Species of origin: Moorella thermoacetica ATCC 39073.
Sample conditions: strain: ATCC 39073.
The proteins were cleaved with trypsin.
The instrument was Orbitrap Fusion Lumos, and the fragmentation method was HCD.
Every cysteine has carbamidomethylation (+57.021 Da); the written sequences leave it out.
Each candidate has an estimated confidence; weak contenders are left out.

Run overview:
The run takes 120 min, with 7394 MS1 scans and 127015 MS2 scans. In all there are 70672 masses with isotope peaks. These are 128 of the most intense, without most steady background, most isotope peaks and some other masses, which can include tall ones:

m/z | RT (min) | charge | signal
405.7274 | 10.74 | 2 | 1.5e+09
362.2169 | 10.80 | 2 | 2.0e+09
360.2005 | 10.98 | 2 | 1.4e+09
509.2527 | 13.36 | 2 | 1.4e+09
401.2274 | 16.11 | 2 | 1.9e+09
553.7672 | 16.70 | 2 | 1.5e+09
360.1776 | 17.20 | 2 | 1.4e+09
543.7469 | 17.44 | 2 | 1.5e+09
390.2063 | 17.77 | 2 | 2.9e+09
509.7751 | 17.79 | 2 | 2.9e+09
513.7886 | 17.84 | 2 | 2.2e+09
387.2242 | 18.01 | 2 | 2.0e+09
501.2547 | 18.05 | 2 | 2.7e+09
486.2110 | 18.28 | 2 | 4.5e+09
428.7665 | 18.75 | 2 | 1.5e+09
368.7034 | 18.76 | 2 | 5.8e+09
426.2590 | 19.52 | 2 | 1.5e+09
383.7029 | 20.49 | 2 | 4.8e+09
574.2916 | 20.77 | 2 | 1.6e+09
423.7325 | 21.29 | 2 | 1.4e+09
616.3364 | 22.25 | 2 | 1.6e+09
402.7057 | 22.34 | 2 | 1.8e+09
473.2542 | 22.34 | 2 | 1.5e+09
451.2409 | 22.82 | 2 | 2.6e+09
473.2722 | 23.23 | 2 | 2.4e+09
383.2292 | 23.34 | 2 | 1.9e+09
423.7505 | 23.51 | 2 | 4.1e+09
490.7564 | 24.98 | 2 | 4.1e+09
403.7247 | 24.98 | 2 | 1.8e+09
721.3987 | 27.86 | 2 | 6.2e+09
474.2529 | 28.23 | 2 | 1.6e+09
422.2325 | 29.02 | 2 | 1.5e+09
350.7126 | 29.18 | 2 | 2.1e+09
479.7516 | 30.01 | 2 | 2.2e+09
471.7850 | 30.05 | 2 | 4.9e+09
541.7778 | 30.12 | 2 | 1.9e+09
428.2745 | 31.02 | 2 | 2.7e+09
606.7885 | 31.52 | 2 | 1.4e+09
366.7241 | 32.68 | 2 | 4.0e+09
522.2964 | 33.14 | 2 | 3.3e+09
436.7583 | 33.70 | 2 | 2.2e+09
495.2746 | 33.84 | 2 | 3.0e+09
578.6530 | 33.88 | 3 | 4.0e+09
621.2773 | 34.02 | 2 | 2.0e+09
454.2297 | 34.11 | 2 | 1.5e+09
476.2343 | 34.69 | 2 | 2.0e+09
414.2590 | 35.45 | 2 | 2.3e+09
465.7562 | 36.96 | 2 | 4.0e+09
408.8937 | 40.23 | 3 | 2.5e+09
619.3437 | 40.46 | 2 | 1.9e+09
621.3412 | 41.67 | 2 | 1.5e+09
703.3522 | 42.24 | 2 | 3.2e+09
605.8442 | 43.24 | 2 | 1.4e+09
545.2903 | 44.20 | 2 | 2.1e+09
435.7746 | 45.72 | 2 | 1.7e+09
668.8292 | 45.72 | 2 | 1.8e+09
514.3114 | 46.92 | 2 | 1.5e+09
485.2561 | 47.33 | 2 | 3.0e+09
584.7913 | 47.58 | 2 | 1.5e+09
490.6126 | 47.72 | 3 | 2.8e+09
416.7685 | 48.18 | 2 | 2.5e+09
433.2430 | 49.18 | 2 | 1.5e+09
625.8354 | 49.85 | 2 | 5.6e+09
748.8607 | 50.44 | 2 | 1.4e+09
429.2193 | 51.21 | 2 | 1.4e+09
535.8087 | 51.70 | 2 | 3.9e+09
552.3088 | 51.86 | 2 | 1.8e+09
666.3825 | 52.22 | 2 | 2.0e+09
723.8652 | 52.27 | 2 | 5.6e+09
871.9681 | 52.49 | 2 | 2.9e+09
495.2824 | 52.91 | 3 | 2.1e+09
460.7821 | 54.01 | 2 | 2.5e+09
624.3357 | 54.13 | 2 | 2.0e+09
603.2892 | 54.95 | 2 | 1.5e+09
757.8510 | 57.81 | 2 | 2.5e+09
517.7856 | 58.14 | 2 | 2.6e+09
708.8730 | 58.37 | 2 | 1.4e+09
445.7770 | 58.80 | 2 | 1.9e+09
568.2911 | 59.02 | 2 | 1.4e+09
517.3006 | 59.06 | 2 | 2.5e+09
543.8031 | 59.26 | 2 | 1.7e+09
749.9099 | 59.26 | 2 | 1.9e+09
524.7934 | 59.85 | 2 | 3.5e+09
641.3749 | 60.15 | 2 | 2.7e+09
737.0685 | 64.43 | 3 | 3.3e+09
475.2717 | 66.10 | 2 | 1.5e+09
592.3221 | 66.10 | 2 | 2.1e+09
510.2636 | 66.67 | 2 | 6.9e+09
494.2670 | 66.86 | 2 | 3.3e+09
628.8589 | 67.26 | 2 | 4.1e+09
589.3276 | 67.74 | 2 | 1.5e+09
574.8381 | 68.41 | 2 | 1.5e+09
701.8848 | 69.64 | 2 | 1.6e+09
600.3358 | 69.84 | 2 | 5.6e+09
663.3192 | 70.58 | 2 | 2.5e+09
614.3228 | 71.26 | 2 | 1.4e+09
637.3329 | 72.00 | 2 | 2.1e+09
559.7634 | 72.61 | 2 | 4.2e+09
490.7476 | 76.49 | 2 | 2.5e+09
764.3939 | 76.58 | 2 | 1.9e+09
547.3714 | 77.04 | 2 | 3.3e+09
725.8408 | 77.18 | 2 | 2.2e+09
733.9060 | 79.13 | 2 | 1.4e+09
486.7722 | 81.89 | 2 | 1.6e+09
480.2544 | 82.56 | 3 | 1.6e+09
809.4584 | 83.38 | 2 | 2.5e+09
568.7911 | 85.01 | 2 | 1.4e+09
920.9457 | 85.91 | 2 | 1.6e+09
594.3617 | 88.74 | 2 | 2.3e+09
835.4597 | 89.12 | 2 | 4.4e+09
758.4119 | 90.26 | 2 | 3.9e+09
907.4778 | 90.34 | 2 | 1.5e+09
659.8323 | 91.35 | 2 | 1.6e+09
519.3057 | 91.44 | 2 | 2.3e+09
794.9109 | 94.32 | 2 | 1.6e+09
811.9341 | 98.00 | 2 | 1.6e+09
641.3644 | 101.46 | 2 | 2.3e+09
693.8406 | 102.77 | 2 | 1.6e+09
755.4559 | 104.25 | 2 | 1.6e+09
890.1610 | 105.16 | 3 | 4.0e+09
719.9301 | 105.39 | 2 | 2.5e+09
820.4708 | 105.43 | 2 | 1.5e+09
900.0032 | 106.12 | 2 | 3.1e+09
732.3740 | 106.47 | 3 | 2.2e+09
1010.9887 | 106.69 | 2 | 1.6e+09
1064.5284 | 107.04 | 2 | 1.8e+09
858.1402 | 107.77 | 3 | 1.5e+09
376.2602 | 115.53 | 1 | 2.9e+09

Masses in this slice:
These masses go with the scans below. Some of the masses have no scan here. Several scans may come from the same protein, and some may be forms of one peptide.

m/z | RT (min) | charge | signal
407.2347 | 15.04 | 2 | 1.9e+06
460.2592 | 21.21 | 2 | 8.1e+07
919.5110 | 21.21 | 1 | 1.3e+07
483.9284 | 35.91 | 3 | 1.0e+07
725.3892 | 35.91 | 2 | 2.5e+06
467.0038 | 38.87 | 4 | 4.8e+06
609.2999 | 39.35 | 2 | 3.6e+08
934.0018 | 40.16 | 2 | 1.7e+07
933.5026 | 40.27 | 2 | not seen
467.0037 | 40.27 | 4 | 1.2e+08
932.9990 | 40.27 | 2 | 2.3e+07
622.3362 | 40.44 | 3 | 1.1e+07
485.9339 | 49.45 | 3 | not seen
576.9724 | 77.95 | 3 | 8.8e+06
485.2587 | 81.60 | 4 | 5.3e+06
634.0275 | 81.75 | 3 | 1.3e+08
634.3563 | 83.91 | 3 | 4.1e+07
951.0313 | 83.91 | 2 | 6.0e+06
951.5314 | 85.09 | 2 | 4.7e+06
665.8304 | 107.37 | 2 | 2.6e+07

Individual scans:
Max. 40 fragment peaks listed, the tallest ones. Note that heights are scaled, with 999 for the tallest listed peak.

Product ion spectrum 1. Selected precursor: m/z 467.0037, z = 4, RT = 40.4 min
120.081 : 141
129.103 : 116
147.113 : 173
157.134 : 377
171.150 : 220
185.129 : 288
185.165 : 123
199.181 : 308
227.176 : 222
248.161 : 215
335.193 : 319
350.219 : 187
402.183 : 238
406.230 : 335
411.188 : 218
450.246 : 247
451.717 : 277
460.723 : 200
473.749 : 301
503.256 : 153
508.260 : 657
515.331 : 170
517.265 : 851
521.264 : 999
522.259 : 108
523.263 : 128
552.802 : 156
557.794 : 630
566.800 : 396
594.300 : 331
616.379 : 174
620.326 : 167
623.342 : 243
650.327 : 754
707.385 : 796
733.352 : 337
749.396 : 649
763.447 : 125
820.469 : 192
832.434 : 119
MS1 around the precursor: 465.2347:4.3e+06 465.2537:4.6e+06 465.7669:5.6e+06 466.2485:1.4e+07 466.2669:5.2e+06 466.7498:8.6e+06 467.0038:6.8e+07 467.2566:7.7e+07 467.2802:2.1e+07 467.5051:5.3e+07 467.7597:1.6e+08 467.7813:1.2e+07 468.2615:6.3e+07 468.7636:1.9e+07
Annotated peaks: immonium F (120.081), y1-H2O (129.103), y1 (147.113), a2 (185.165), y2 (248.161), y3 (335.193), b3 (350.219), y4 (406.230), b9^2+ (473.749), b10-H2O^2+ (508.260), b10^2+ (517.265), b11-H2O^2+ (557.794), b11^2+ (566.800), y6 (620.326), b12^2+ (623.342), y15-H2O^2+ (749.396)
Best match: IVHGGTFPHSVLVDASTK, probability 0.99

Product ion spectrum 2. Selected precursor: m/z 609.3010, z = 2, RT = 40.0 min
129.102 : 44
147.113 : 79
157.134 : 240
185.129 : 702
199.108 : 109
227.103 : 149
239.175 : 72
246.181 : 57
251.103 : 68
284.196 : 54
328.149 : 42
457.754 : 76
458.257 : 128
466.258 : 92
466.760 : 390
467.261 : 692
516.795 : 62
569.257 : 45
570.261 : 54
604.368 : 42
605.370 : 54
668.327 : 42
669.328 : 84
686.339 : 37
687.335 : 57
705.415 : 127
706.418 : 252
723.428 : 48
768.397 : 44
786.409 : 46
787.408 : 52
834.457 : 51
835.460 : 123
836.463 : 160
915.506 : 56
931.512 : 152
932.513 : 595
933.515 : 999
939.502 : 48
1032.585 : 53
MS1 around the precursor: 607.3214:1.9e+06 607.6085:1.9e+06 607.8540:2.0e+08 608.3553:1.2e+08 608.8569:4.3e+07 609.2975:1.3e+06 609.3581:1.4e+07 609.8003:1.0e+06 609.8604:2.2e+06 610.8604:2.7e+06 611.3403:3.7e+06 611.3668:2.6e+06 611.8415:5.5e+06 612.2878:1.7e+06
Annotated peaks: a2 (251.103), y7 (723.428), y8-H2O (834.457), y9 (939.502)
Best match: DYSEIGAIGHR, probability 0.60
Likely interfering peptide: LAVPETGTTVVK [z=2] - y1 (147.113), b2 (185.129), y2 (246.181), b3 (284.196), y6 (604.368), y7 (705.415), y9 (931.512)

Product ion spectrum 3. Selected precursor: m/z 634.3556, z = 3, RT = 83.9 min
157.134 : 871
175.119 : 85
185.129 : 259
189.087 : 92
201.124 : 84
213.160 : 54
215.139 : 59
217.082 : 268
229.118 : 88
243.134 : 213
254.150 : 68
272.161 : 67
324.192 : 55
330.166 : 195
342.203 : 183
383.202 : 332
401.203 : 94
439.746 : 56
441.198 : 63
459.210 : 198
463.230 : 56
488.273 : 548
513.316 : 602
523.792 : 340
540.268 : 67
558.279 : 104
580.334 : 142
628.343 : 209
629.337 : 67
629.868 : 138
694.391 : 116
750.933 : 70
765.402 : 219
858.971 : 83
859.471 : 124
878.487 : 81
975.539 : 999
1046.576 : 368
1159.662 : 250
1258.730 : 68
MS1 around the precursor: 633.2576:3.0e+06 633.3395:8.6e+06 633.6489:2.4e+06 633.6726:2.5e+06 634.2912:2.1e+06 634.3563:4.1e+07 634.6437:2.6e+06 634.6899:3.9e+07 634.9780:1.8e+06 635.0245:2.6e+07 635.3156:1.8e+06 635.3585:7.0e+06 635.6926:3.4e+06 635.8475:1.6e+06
Annotated peaks: a2 (157.134), y1 (175.119), b2 (185.129), internal SE-CO (189.087), internal IS (201.124), internal VL (213.160), internal EL-CO (215.139), internal SE (217.082), internal EV (229.118), internal EL (243.134), b3-H2O (254.150), b3 (272.161), internal LEV-H2O (324.192), internal ISE (330.166), internal LEV (342.203), y7^2+ (383.202), b4 (401.203), y8^2+ (439.746), internal SELE (459.210), internal PLHN(deam) (463.230), y9^2+ (488.273), y5 (513.316), y10^2+ (523.792), y11^2+ (580.334), y6 (628.343), y12^2+ (629.868), y13^2+ (694.391), y14^2+ (750.933), y7 (765.402), y16^2+ (858.971), y16^2+ M+1 (859.471), y8 (878.487), y9 (975.539), y10 (1046.576), y11 (1159.662), y12 (1258.730)
Best match: AISELEVLAPLHN(deam)GPALR, probability 0.99

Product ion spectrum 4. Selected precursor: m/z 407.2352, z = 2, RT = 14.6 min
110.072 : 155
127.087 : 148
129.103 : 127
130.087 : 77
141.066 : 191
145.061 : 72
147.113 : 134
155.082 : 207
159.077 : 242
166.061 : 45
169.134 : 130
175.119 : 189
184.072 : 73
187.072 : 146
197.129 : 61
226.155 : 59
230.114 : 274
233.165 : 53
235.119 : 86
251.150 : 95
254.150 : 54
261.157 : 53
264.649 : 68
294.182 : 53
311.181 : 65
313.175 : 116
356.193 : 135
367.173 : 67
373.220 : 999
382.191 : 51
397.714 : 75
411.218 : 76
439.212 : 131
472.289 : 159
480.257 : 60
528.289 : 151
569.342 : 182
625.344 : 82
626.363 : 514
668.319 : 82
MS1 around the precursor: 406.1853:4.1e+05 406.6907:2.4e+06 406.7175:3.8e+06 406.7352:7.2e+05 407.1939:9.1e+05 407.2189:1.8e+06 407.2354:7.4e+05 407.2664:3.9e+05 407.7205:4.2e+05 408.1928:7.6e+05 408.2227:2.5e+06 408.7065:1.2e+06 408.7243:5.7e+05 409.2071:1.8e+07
Annotated peaks: no ion series assigned
Best match: unassigned

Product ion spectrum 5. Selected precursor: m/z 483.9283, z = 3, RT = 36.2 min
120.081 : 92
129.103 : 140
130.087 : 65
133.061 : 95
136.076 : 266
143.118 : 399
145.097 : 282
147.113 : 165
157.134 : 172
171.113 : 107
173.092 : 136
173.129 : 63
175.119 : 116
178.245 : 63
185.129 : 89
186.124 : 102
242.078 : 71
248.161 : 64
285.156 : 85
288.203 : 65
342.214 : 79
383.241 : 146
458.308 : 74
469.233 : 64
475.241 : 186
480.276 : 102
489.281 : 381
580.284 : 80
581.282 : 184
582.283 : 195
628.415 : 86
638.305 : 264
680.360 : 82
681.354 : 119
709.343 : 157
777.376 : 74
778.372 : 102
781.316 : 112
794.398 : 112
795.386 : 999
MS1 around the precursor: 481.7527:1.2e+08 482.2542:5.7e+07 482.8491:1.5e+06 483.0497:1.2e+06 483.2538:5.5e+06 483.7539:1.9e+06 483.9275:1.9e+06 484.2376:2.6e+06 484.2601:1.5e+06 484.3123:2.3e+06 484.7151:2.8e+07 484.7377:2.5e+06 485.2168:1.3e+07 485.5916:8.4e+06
Annotated peaks: immonium K(ac) (143.118), y1 (175.119), y2 (288.203), y3-NH3 (342.214), y6^2+ (383.241), y4 (458.308), y8-H2O^2+ (480.276), y8^2+ (489.281), y5 (628.415)
Best match: ETEIPDHK(ac)VAIR, probability 0.90

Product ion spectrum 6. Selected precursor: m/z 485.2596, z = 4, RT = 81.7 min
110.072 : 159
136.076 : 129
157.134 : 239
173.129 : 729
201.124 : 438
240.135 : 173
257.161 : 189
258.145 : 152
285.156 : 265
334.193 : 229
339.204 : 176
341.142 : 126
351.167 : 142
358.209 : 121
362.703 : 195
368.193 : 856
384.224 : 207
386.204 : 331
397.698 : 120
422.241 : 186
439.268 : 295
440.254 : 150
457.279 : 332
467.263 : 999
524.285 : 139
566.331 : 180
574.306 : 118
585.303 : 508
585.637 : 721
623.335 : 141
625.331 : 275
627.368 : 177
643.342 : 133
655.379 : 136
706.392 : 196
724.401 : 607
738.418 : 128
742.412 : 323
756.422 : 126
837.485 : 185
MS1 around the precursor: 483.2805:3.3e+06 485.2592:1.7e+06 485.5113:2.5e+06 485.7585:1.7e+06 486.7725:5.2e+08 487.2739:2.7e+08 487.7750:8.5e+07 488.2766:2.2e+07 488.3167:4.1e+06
Annotated peaks: no ion series assigned
Best match: unassigned

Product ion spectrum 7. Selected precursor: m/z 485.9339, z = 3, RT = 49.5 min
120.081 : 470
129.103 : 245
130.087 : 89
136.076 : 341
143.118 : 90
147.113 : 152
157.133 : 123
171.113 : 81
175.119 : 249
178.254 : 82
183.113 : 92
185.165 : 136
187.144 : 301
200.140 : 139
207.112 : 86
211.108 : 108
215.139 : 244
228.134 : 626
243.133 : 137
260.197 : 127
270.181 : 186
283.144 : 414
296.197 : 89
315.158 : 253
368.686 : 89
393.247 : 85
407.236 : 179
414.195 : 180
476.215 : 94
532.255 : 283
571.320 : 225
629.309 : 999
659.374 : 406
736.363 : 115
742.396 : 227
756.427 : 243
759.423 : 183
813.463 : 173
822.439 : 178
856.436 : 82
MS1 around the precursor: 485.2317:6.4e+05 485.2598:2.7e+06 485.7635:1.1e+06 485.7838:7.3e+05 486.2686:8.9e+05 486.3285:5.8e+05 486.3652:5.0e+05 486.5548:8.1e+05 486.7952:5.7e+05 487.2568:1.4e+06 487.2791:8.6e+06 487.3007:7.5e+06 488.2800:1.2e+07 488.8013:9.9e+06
Annotated peaks: y1-H2O (129.103), y1-NH3 (130.087), immonium Y (136.076), y1 (147.113), a2 (215.139), b2 (243.133), y2 (260.197), y7^2+ (407.236), y7 (813.463)
Best match: LEALTDPHYGVIK, probability 0.80

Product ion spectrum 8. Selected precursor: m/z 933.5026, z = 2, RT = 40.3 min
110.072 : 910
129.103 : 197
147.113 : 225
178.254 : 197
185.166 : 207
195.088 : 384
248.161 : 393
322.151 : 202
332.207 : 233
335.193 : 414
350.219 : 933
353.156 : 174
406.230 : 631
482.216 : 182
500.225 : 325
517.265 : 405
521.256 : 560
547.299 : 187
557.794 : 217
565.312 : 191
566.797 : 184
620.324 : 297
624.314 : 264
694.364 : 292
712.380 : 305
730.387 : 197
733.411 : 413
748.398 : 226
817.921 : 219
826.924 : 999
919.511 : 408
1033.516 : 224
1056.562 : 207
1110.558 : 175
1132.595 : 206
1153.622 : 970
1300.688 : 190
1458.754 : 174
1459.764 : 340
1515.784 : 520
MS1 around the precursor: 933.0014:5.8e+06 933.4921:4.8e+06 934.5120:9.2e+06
Annotated peaks: immonium H (110.072), y1-H2O (129.103), y1 (147.113), a2 (185.166), internal HG (195.088), y2 (248.161), internal PHS (322.151), b3-H2O (332.207), y3 (335.193), b3 (350.219), internal HGGT (353.156), y4 (406.230), b10^2+ (517.265), y5 (521.256), b6-H2O (547.299), b11-H2O^2+ (557.794), b6 (565.312), b11^2+ (566.797), y6 (620.324), b7-H2O (694.364), b7 (712.380), b14^2+ (730.387), y7 (733.411), y16-H2O^2+ (817.921), y16^2+ (826.924), y9 (919.511), b10 (1033.516), y10 (1056.562), b11 (1132.595), y11 (1153.622), y12 (1300.688), y14 (1458.754), b14 (1459.764), y15 (1515.784)
Best match: IVHGGTFPHSVLVDASTK at M+1, probability 0.99

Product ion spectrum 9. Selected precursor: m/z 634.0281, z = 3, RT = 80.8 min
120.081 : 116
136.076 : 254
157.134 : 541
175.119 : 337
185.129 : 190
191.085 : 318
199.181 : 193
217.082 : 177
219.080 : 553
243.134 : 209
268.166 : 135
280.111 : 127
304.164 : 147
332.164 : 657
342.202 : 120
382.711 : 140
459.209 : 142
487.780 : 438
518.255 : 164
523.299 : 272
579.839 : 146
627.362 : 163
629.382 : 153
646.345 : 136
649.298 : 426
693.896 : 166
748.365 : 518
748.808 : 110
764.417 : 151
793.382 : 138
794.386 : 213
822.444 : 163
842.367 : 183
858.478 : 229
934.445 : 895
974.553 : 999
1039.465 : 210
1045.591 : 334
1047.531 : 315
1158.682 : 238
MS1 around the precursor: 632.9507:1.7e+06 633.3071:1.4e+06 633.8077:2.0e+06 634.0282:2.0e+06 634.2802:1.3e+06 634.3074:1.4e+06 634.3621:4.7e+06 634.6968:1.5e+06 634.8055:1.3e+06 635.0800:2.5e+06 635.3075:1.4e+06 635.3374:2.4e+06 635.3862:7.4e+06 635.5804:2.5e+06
Relative to scan 3, this peptide measures about 0.98 Da lighter. Recurring here: scan 3's b2 and y1. Shifted by that mass, divided by the ion's charge: scan 3's y6 to 627.362, y7 to 764.417, y7^2+ to 382.711, y9 to 974.553, y9^2+ to 487.780.
Annotated peaks: a2 (157.134), y1 (175.119), b2 (185.129), internal SE (217.082), internal EL (243.134), internal LEV (342.202), y7^2+ (382.711), internal SELE (459.209), y9^2+ (487.780), y10^2+ (523.299), y11^2+ (579.839), y6 (627.362), y13^2+ (693.896), y7 (764.417), y16^2+ (858.478), y9 (974.553), y10 (1045.591), y11 (1158.682)
Best match: AISELEVLAPLHNGPALR, probability 0.99
Likely interfering peptide: M(ox)ALWVMEVDR [z=2] - b2 (219.080), b3 (332.164), y4 (518.255), y5 (649.298), y6 (748.365), y7 (934.445), y8 (1047.531)

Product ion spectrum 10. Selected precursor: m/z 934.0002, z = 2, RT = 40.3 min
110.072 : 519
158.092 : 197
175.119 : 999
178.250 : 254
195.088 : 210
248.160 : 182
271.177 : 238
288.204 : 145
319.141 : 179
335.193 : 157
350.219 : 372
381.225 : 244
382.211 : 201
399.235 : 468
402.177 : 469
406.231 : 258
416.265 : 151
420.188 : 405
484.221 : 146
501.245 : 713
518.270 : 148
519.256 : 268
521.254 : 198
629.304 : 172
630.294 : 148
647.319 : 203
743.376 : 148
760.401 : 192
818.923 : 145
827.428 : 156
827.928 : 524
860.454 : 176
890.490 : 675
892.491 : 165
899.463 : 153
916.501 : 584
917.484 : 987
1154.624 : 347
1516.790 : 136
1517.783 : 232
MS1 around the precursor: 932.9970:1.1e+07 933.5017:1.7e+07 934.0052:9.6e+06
Annotated peaks: immonium H (110.072), y2 (248.160), y3 (335.193), b3 (350.219), y4 (406.231), y5 (521.254)
Best match: IVHGGTFPHSVLVDASTK at M+2, probability 0.65

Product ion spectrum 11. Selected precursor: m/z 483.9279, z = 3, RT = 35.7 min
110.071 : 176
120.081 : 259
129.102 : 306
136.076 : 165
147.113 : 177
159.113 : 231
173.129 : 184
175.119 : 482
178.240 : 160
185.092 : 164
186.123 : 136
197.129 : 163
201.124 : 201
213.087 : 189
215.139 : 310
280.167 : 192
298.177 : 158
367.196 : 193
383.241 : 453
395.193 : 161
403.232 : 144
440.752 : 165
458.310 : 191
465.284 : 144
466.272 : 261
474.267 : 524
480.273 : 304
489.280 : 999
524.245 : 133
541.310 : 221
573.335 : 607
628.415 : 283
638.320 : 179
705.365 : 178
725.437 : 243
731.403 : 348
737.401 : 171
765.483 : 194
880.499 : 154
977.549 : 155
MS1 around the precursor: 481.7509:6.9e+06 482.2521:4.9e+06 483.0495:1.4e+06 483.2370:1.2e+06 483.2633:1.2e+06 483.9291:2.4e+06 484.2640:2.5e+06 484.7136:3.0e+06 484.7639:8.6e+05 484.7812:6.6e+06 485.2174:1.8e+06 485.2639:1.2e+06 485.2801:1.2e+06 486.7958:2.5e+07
Same precursor as scan 5. Shared peaks include that scan's y1, y4, y5, y6^2+ and y8^2+.
Annotated peaks: immonium H (110.071), y1 (175.119), b2-H2O (213.087), y6^2+ (383.241), y7^2+ (440.752), y4 (458.310), y8-H2O^2+ (480.273), y8^2+ (489.280), y5 (628.415), y7 (880.499), y8 (977.549)
Best match: ETEIPDHK(ac)VAIR, probability 0.90

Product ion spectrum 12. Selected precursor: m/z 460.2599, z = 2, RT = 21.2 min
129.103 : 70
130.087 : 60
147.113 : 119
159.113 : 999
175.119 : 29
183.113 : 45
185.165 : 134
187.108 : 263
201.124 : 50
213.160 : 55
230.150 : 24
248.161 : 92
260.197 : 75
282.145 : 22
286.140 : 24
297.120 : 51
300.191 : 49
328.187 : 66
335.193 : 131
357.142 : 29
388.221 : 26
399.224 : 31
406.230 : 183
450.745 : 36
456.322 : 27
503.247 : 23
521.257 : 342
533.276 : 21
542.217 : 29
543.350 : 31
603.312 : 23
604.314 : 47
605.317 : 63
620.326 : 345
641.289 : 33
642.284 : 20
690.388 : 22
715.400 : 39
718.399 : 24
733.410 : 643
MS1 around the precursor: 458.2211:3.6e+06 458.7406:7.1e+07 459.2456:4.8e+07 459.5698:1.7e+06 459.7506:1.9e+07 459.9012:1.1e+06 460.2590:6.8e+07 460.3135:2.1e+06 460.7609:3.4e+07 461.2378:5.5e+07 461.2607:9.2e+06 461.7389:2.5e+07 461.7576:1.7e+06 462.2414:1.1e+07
Against scan 1, this peptide measures about 945.48 Da lighter. Shared peaks include scan 1's y1, y2, y3, y4 and y6.
Annotated peaks: y1-H2O (129.103), y1-NH3 (130.087), y1 (147.113), a2 (159.113), internal VL-CO (185.165), b2 (187.108), internal VL (213.160), y2-H2O (230.150), y2 (248.161), internal VDA (286.140), b3 (300.191), internal LVD (328.187), y3 (335.193), y4-H2O (388.221), internal LVDA (399.224), y4 (406.230), y5-H2O (503.247), y5 (521.257), y6 (620.326), y7-H2O (715.400), y7 (733.410)
Best match: SVLVDASTK, probability 0.99

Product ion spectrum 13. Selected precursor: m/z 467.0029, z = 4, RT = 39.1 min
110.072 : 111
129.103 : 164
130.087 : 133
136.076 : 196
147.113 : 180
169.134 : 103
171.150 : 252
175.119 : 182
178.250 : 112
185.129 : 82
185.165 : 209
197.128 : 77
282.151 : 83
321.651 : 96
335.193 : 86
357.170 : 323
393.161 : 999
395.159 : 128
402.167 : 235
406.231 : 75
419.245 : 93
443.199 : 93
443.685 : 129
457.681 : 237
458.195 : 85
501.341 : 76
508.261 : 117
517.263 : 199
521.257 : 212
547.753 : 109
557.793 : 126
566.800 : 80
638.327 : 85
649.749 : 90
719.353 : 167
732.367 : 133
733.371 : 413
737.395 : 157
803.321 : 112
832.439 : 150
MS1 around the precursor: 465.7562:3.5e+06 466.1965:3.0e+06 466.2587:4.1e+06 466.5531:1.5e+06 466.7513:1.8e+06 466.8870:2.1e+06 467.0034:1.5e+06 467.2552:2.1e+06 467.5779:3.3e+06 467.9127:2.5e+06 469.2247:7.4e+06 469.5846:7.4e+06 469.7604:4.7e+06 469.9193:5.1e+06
The same precursor as scan 1. The peaks in common include that scan's b10^2+, b11^2+, y1, y3 and y4.
Annotated peaks: immonium H (110.072), y1-H2O (129.103), y1-NH3 (130.087), y1 (147.113), a2 (185.165), y3 (335.193), y4 (406.231), b10-H2O^2+ (508.261), b10^2+ (517.263), y5 (521.257), b11-H2O^2+ (557.793), b11^2+ (566.800)
Best match: IVHGGTFPHSVLVDASTK, probability 0.90

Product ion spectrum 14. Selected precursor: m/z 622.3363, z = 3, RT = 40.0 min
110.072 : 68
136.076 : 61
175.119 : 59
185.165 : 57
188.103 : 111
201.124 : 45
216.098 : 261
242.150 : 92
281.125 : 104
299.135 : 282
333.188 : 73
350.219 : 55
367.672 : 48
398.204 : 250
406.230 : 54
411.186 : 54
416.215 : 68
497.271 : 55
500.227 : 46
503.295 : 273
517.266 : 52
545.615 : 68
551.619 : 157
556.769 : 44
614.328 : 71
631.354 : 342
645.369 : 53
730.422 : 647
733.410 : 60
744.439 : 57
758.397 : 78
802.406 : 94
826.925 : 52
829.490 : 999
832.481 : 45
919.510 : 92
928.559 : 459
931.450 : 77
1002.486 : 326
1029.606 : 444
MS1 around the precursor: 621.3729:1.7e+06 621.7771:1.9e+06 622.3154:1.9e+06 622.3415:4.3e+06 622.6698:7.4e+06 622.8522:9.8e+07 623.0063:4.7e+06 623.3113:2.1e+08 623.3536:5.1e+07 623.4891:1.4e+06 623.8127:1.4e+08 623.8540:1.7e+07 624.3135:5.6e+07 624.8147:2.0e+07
Same neutral mass as scan 1, in a different charge state and at about the same time. Shared peaks include scan 1's b3, b10^2+ and y4.
Annotated peaks: immonium H (110.072), a2 (185.165), b3 (350.219), y4 (406.230), b10^2+ (517.266), y16^3+ (551.619), y7 (733.410), y15^2+ (758.397), y16^2+ (826.925), y8 (832.481), y9 (919.510)
Best match: IVHGGTFPHSVLVDASTK, probability 0.90
Likely interfering peptide: NTTVVVQGITGR [z=2] - y1 (175.119), b2 (216.098), y3 (333.188), b4 (416.215), y5 (503.295), y6 (631.354), y7 (730.422), y8 (829.490), y9 (928.559), y10 (1029.606)

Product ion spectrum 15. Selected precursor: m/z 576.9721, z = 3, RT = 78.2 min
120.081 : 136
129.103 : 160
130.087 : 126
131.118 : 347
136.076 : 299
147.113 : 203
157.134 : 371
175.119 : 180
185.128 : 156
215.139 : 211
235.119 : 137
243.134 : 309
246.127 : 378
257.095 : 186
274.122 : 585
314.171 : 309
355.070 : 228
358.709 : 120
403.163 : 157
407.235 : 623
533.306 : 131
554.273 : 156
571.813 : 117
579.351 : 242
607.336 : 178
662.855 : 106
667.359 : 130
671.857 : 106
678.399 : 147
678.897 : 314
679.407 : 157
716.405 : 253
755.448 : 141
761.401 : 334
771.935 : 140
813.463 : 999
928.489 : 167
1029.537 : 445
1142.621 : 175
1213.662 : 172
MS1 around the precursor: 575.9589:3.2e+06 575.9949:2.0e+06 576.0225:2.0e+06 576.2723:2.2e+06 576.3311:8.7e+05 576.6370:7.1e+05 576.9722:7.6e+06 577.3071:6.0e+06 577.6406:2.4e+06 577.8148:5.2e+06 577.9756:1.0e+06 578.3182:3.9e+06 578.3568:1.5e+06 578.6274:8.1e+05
Annotated peaks: y1-H2O (129.103), y1-NH3 (130.087), immonium Y (136.076), y1 (147.113), internal AL-CO (157.134), internal AL (185.128), internal LT (215.139), internal PH (235.119), internal LE (243.134), a2 (246.127), b2 (274.122), internal LEA (314.171), y6^2+ (358.709), internal CLE (403.163), y7^2+ (407.235), internal PHYGV (554.273), y10^2+ (571.813), y5 (579.351), y11^2+ (607.336), y12-H2O^2+ (662.855), internal PHYGVI (667.359), y12^2+ (671.857), y6 (716.405), y7 (813.463), y8 (928.489), y9 (1029.537), y10 (1142.621), y11 (1213.662)
Best match: LCLEALTDPHYGVIK, probability 0.99

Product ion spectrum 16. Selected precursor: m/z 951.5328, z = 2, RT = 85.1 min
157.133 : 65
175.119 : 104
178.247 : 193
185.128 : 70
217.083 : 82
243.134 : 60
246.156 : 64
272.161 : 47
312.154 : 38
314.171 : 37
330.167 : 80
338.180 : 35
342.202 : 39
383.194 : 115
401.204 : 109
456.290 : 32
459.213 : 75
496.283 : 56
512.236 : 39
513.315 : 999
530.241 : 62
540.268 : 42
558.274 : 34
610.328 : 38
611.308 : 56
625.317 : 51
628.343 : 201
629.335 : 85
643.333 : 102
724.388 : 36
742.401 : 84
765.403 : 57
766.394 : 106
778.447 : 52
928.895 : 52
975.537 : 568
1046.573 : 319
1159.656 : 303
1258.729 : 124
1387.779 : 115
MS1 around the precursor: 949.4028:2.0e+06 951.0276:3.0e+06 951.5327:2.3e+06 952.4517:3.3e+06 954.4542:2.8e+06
Annotated peaks: a2 (157.133), y1 (175.119), b2 (185.128), internal SE (217.083), internal EL (243.134), b3 (272.161), internal ISE-H2O (312.154), internal ISE (330.167), internal LEV (342.202), b4-H2O (383.194), b4 (401.204), y4 (456.290), b5-H2O (496.283), y5 (513.315), y6-NH3 (611.308), b6-H2O (625.317), y6 (628.343), b6 (643.333), b7-H2O (724.388), b7 (742.401), y7 (765.403), y9 (975.537), y10 (1046.573), y11 (1159.656), y12 (1258.729), y13 (1387.779)
Best match: AISELEVLAPLHN(deam)GPALR at M+1, probability 0.85

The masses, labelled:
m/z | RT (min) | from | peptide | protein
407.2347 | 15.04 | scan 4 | unknown | -
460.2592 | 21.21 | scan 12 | SVLVDASTK | ackA
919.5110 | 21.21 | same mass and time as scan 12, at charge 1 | SVLVDASTK | ackA
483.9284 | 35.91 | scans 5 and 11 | ETEIPDHK(ac)VAIR | ackA
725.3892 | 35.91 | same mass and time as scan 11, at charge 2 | ETEIPDHK(ac)VAIR | ackA
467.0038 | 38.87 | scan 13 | IVHGGTFPHSVLVDASTK | ackA
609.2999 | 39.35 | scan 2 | DYSEIGAIGHR (uncertain) | ackA, if the peptide is right
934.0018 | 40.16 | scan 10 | IVHGGTFPHSVLVDASTK at M+2 (uncertain) | ackA, if the peptide is right
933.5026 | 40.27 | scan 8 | IVHGGTFPHSVLVDASTK at M+1 | ackA
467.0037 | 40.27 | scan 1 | IVHGGTFPHSVLVDASTK | ackA
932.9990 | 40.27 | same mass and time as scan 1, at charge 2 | IVHGGTFPHSVLVDASTK | ackA
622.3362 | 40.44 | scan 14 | IVHGGTFPHSVLVDASTK | ackA
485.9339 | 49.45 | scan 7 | LEALTDPHYGVIK (uncertain) | ackA, if the peptide is right
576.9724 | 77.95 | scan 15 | LCLEALTDPHYGVIK | ackA
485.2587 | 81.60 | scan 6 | unknown | -
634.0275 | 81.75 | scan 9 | AISELEVLAPLHNGPALR | ackA
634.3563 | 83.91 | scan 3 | AISELEVLAPLHN(deam)GPALR | ackA
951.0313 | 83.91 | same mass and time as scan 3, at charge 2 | AISELEVLAPLHN(deam)GPALR | ackA
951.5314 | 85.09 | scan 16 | AISELEVLAPLHN(deam)GPALR at M+1 | ackA
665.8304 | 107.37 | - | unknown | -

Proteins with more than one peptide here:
- Scans 1, 3, 5, 8, 9, 11, 12, 13, 14, 15 and 16: 5 peptides of Acetate kinase (ackA, Q2RJY3). These scans cover residues 54-80, 92-109 and 111-128 of its 397 residues. Scans 2, 7 and 10 may belong here too.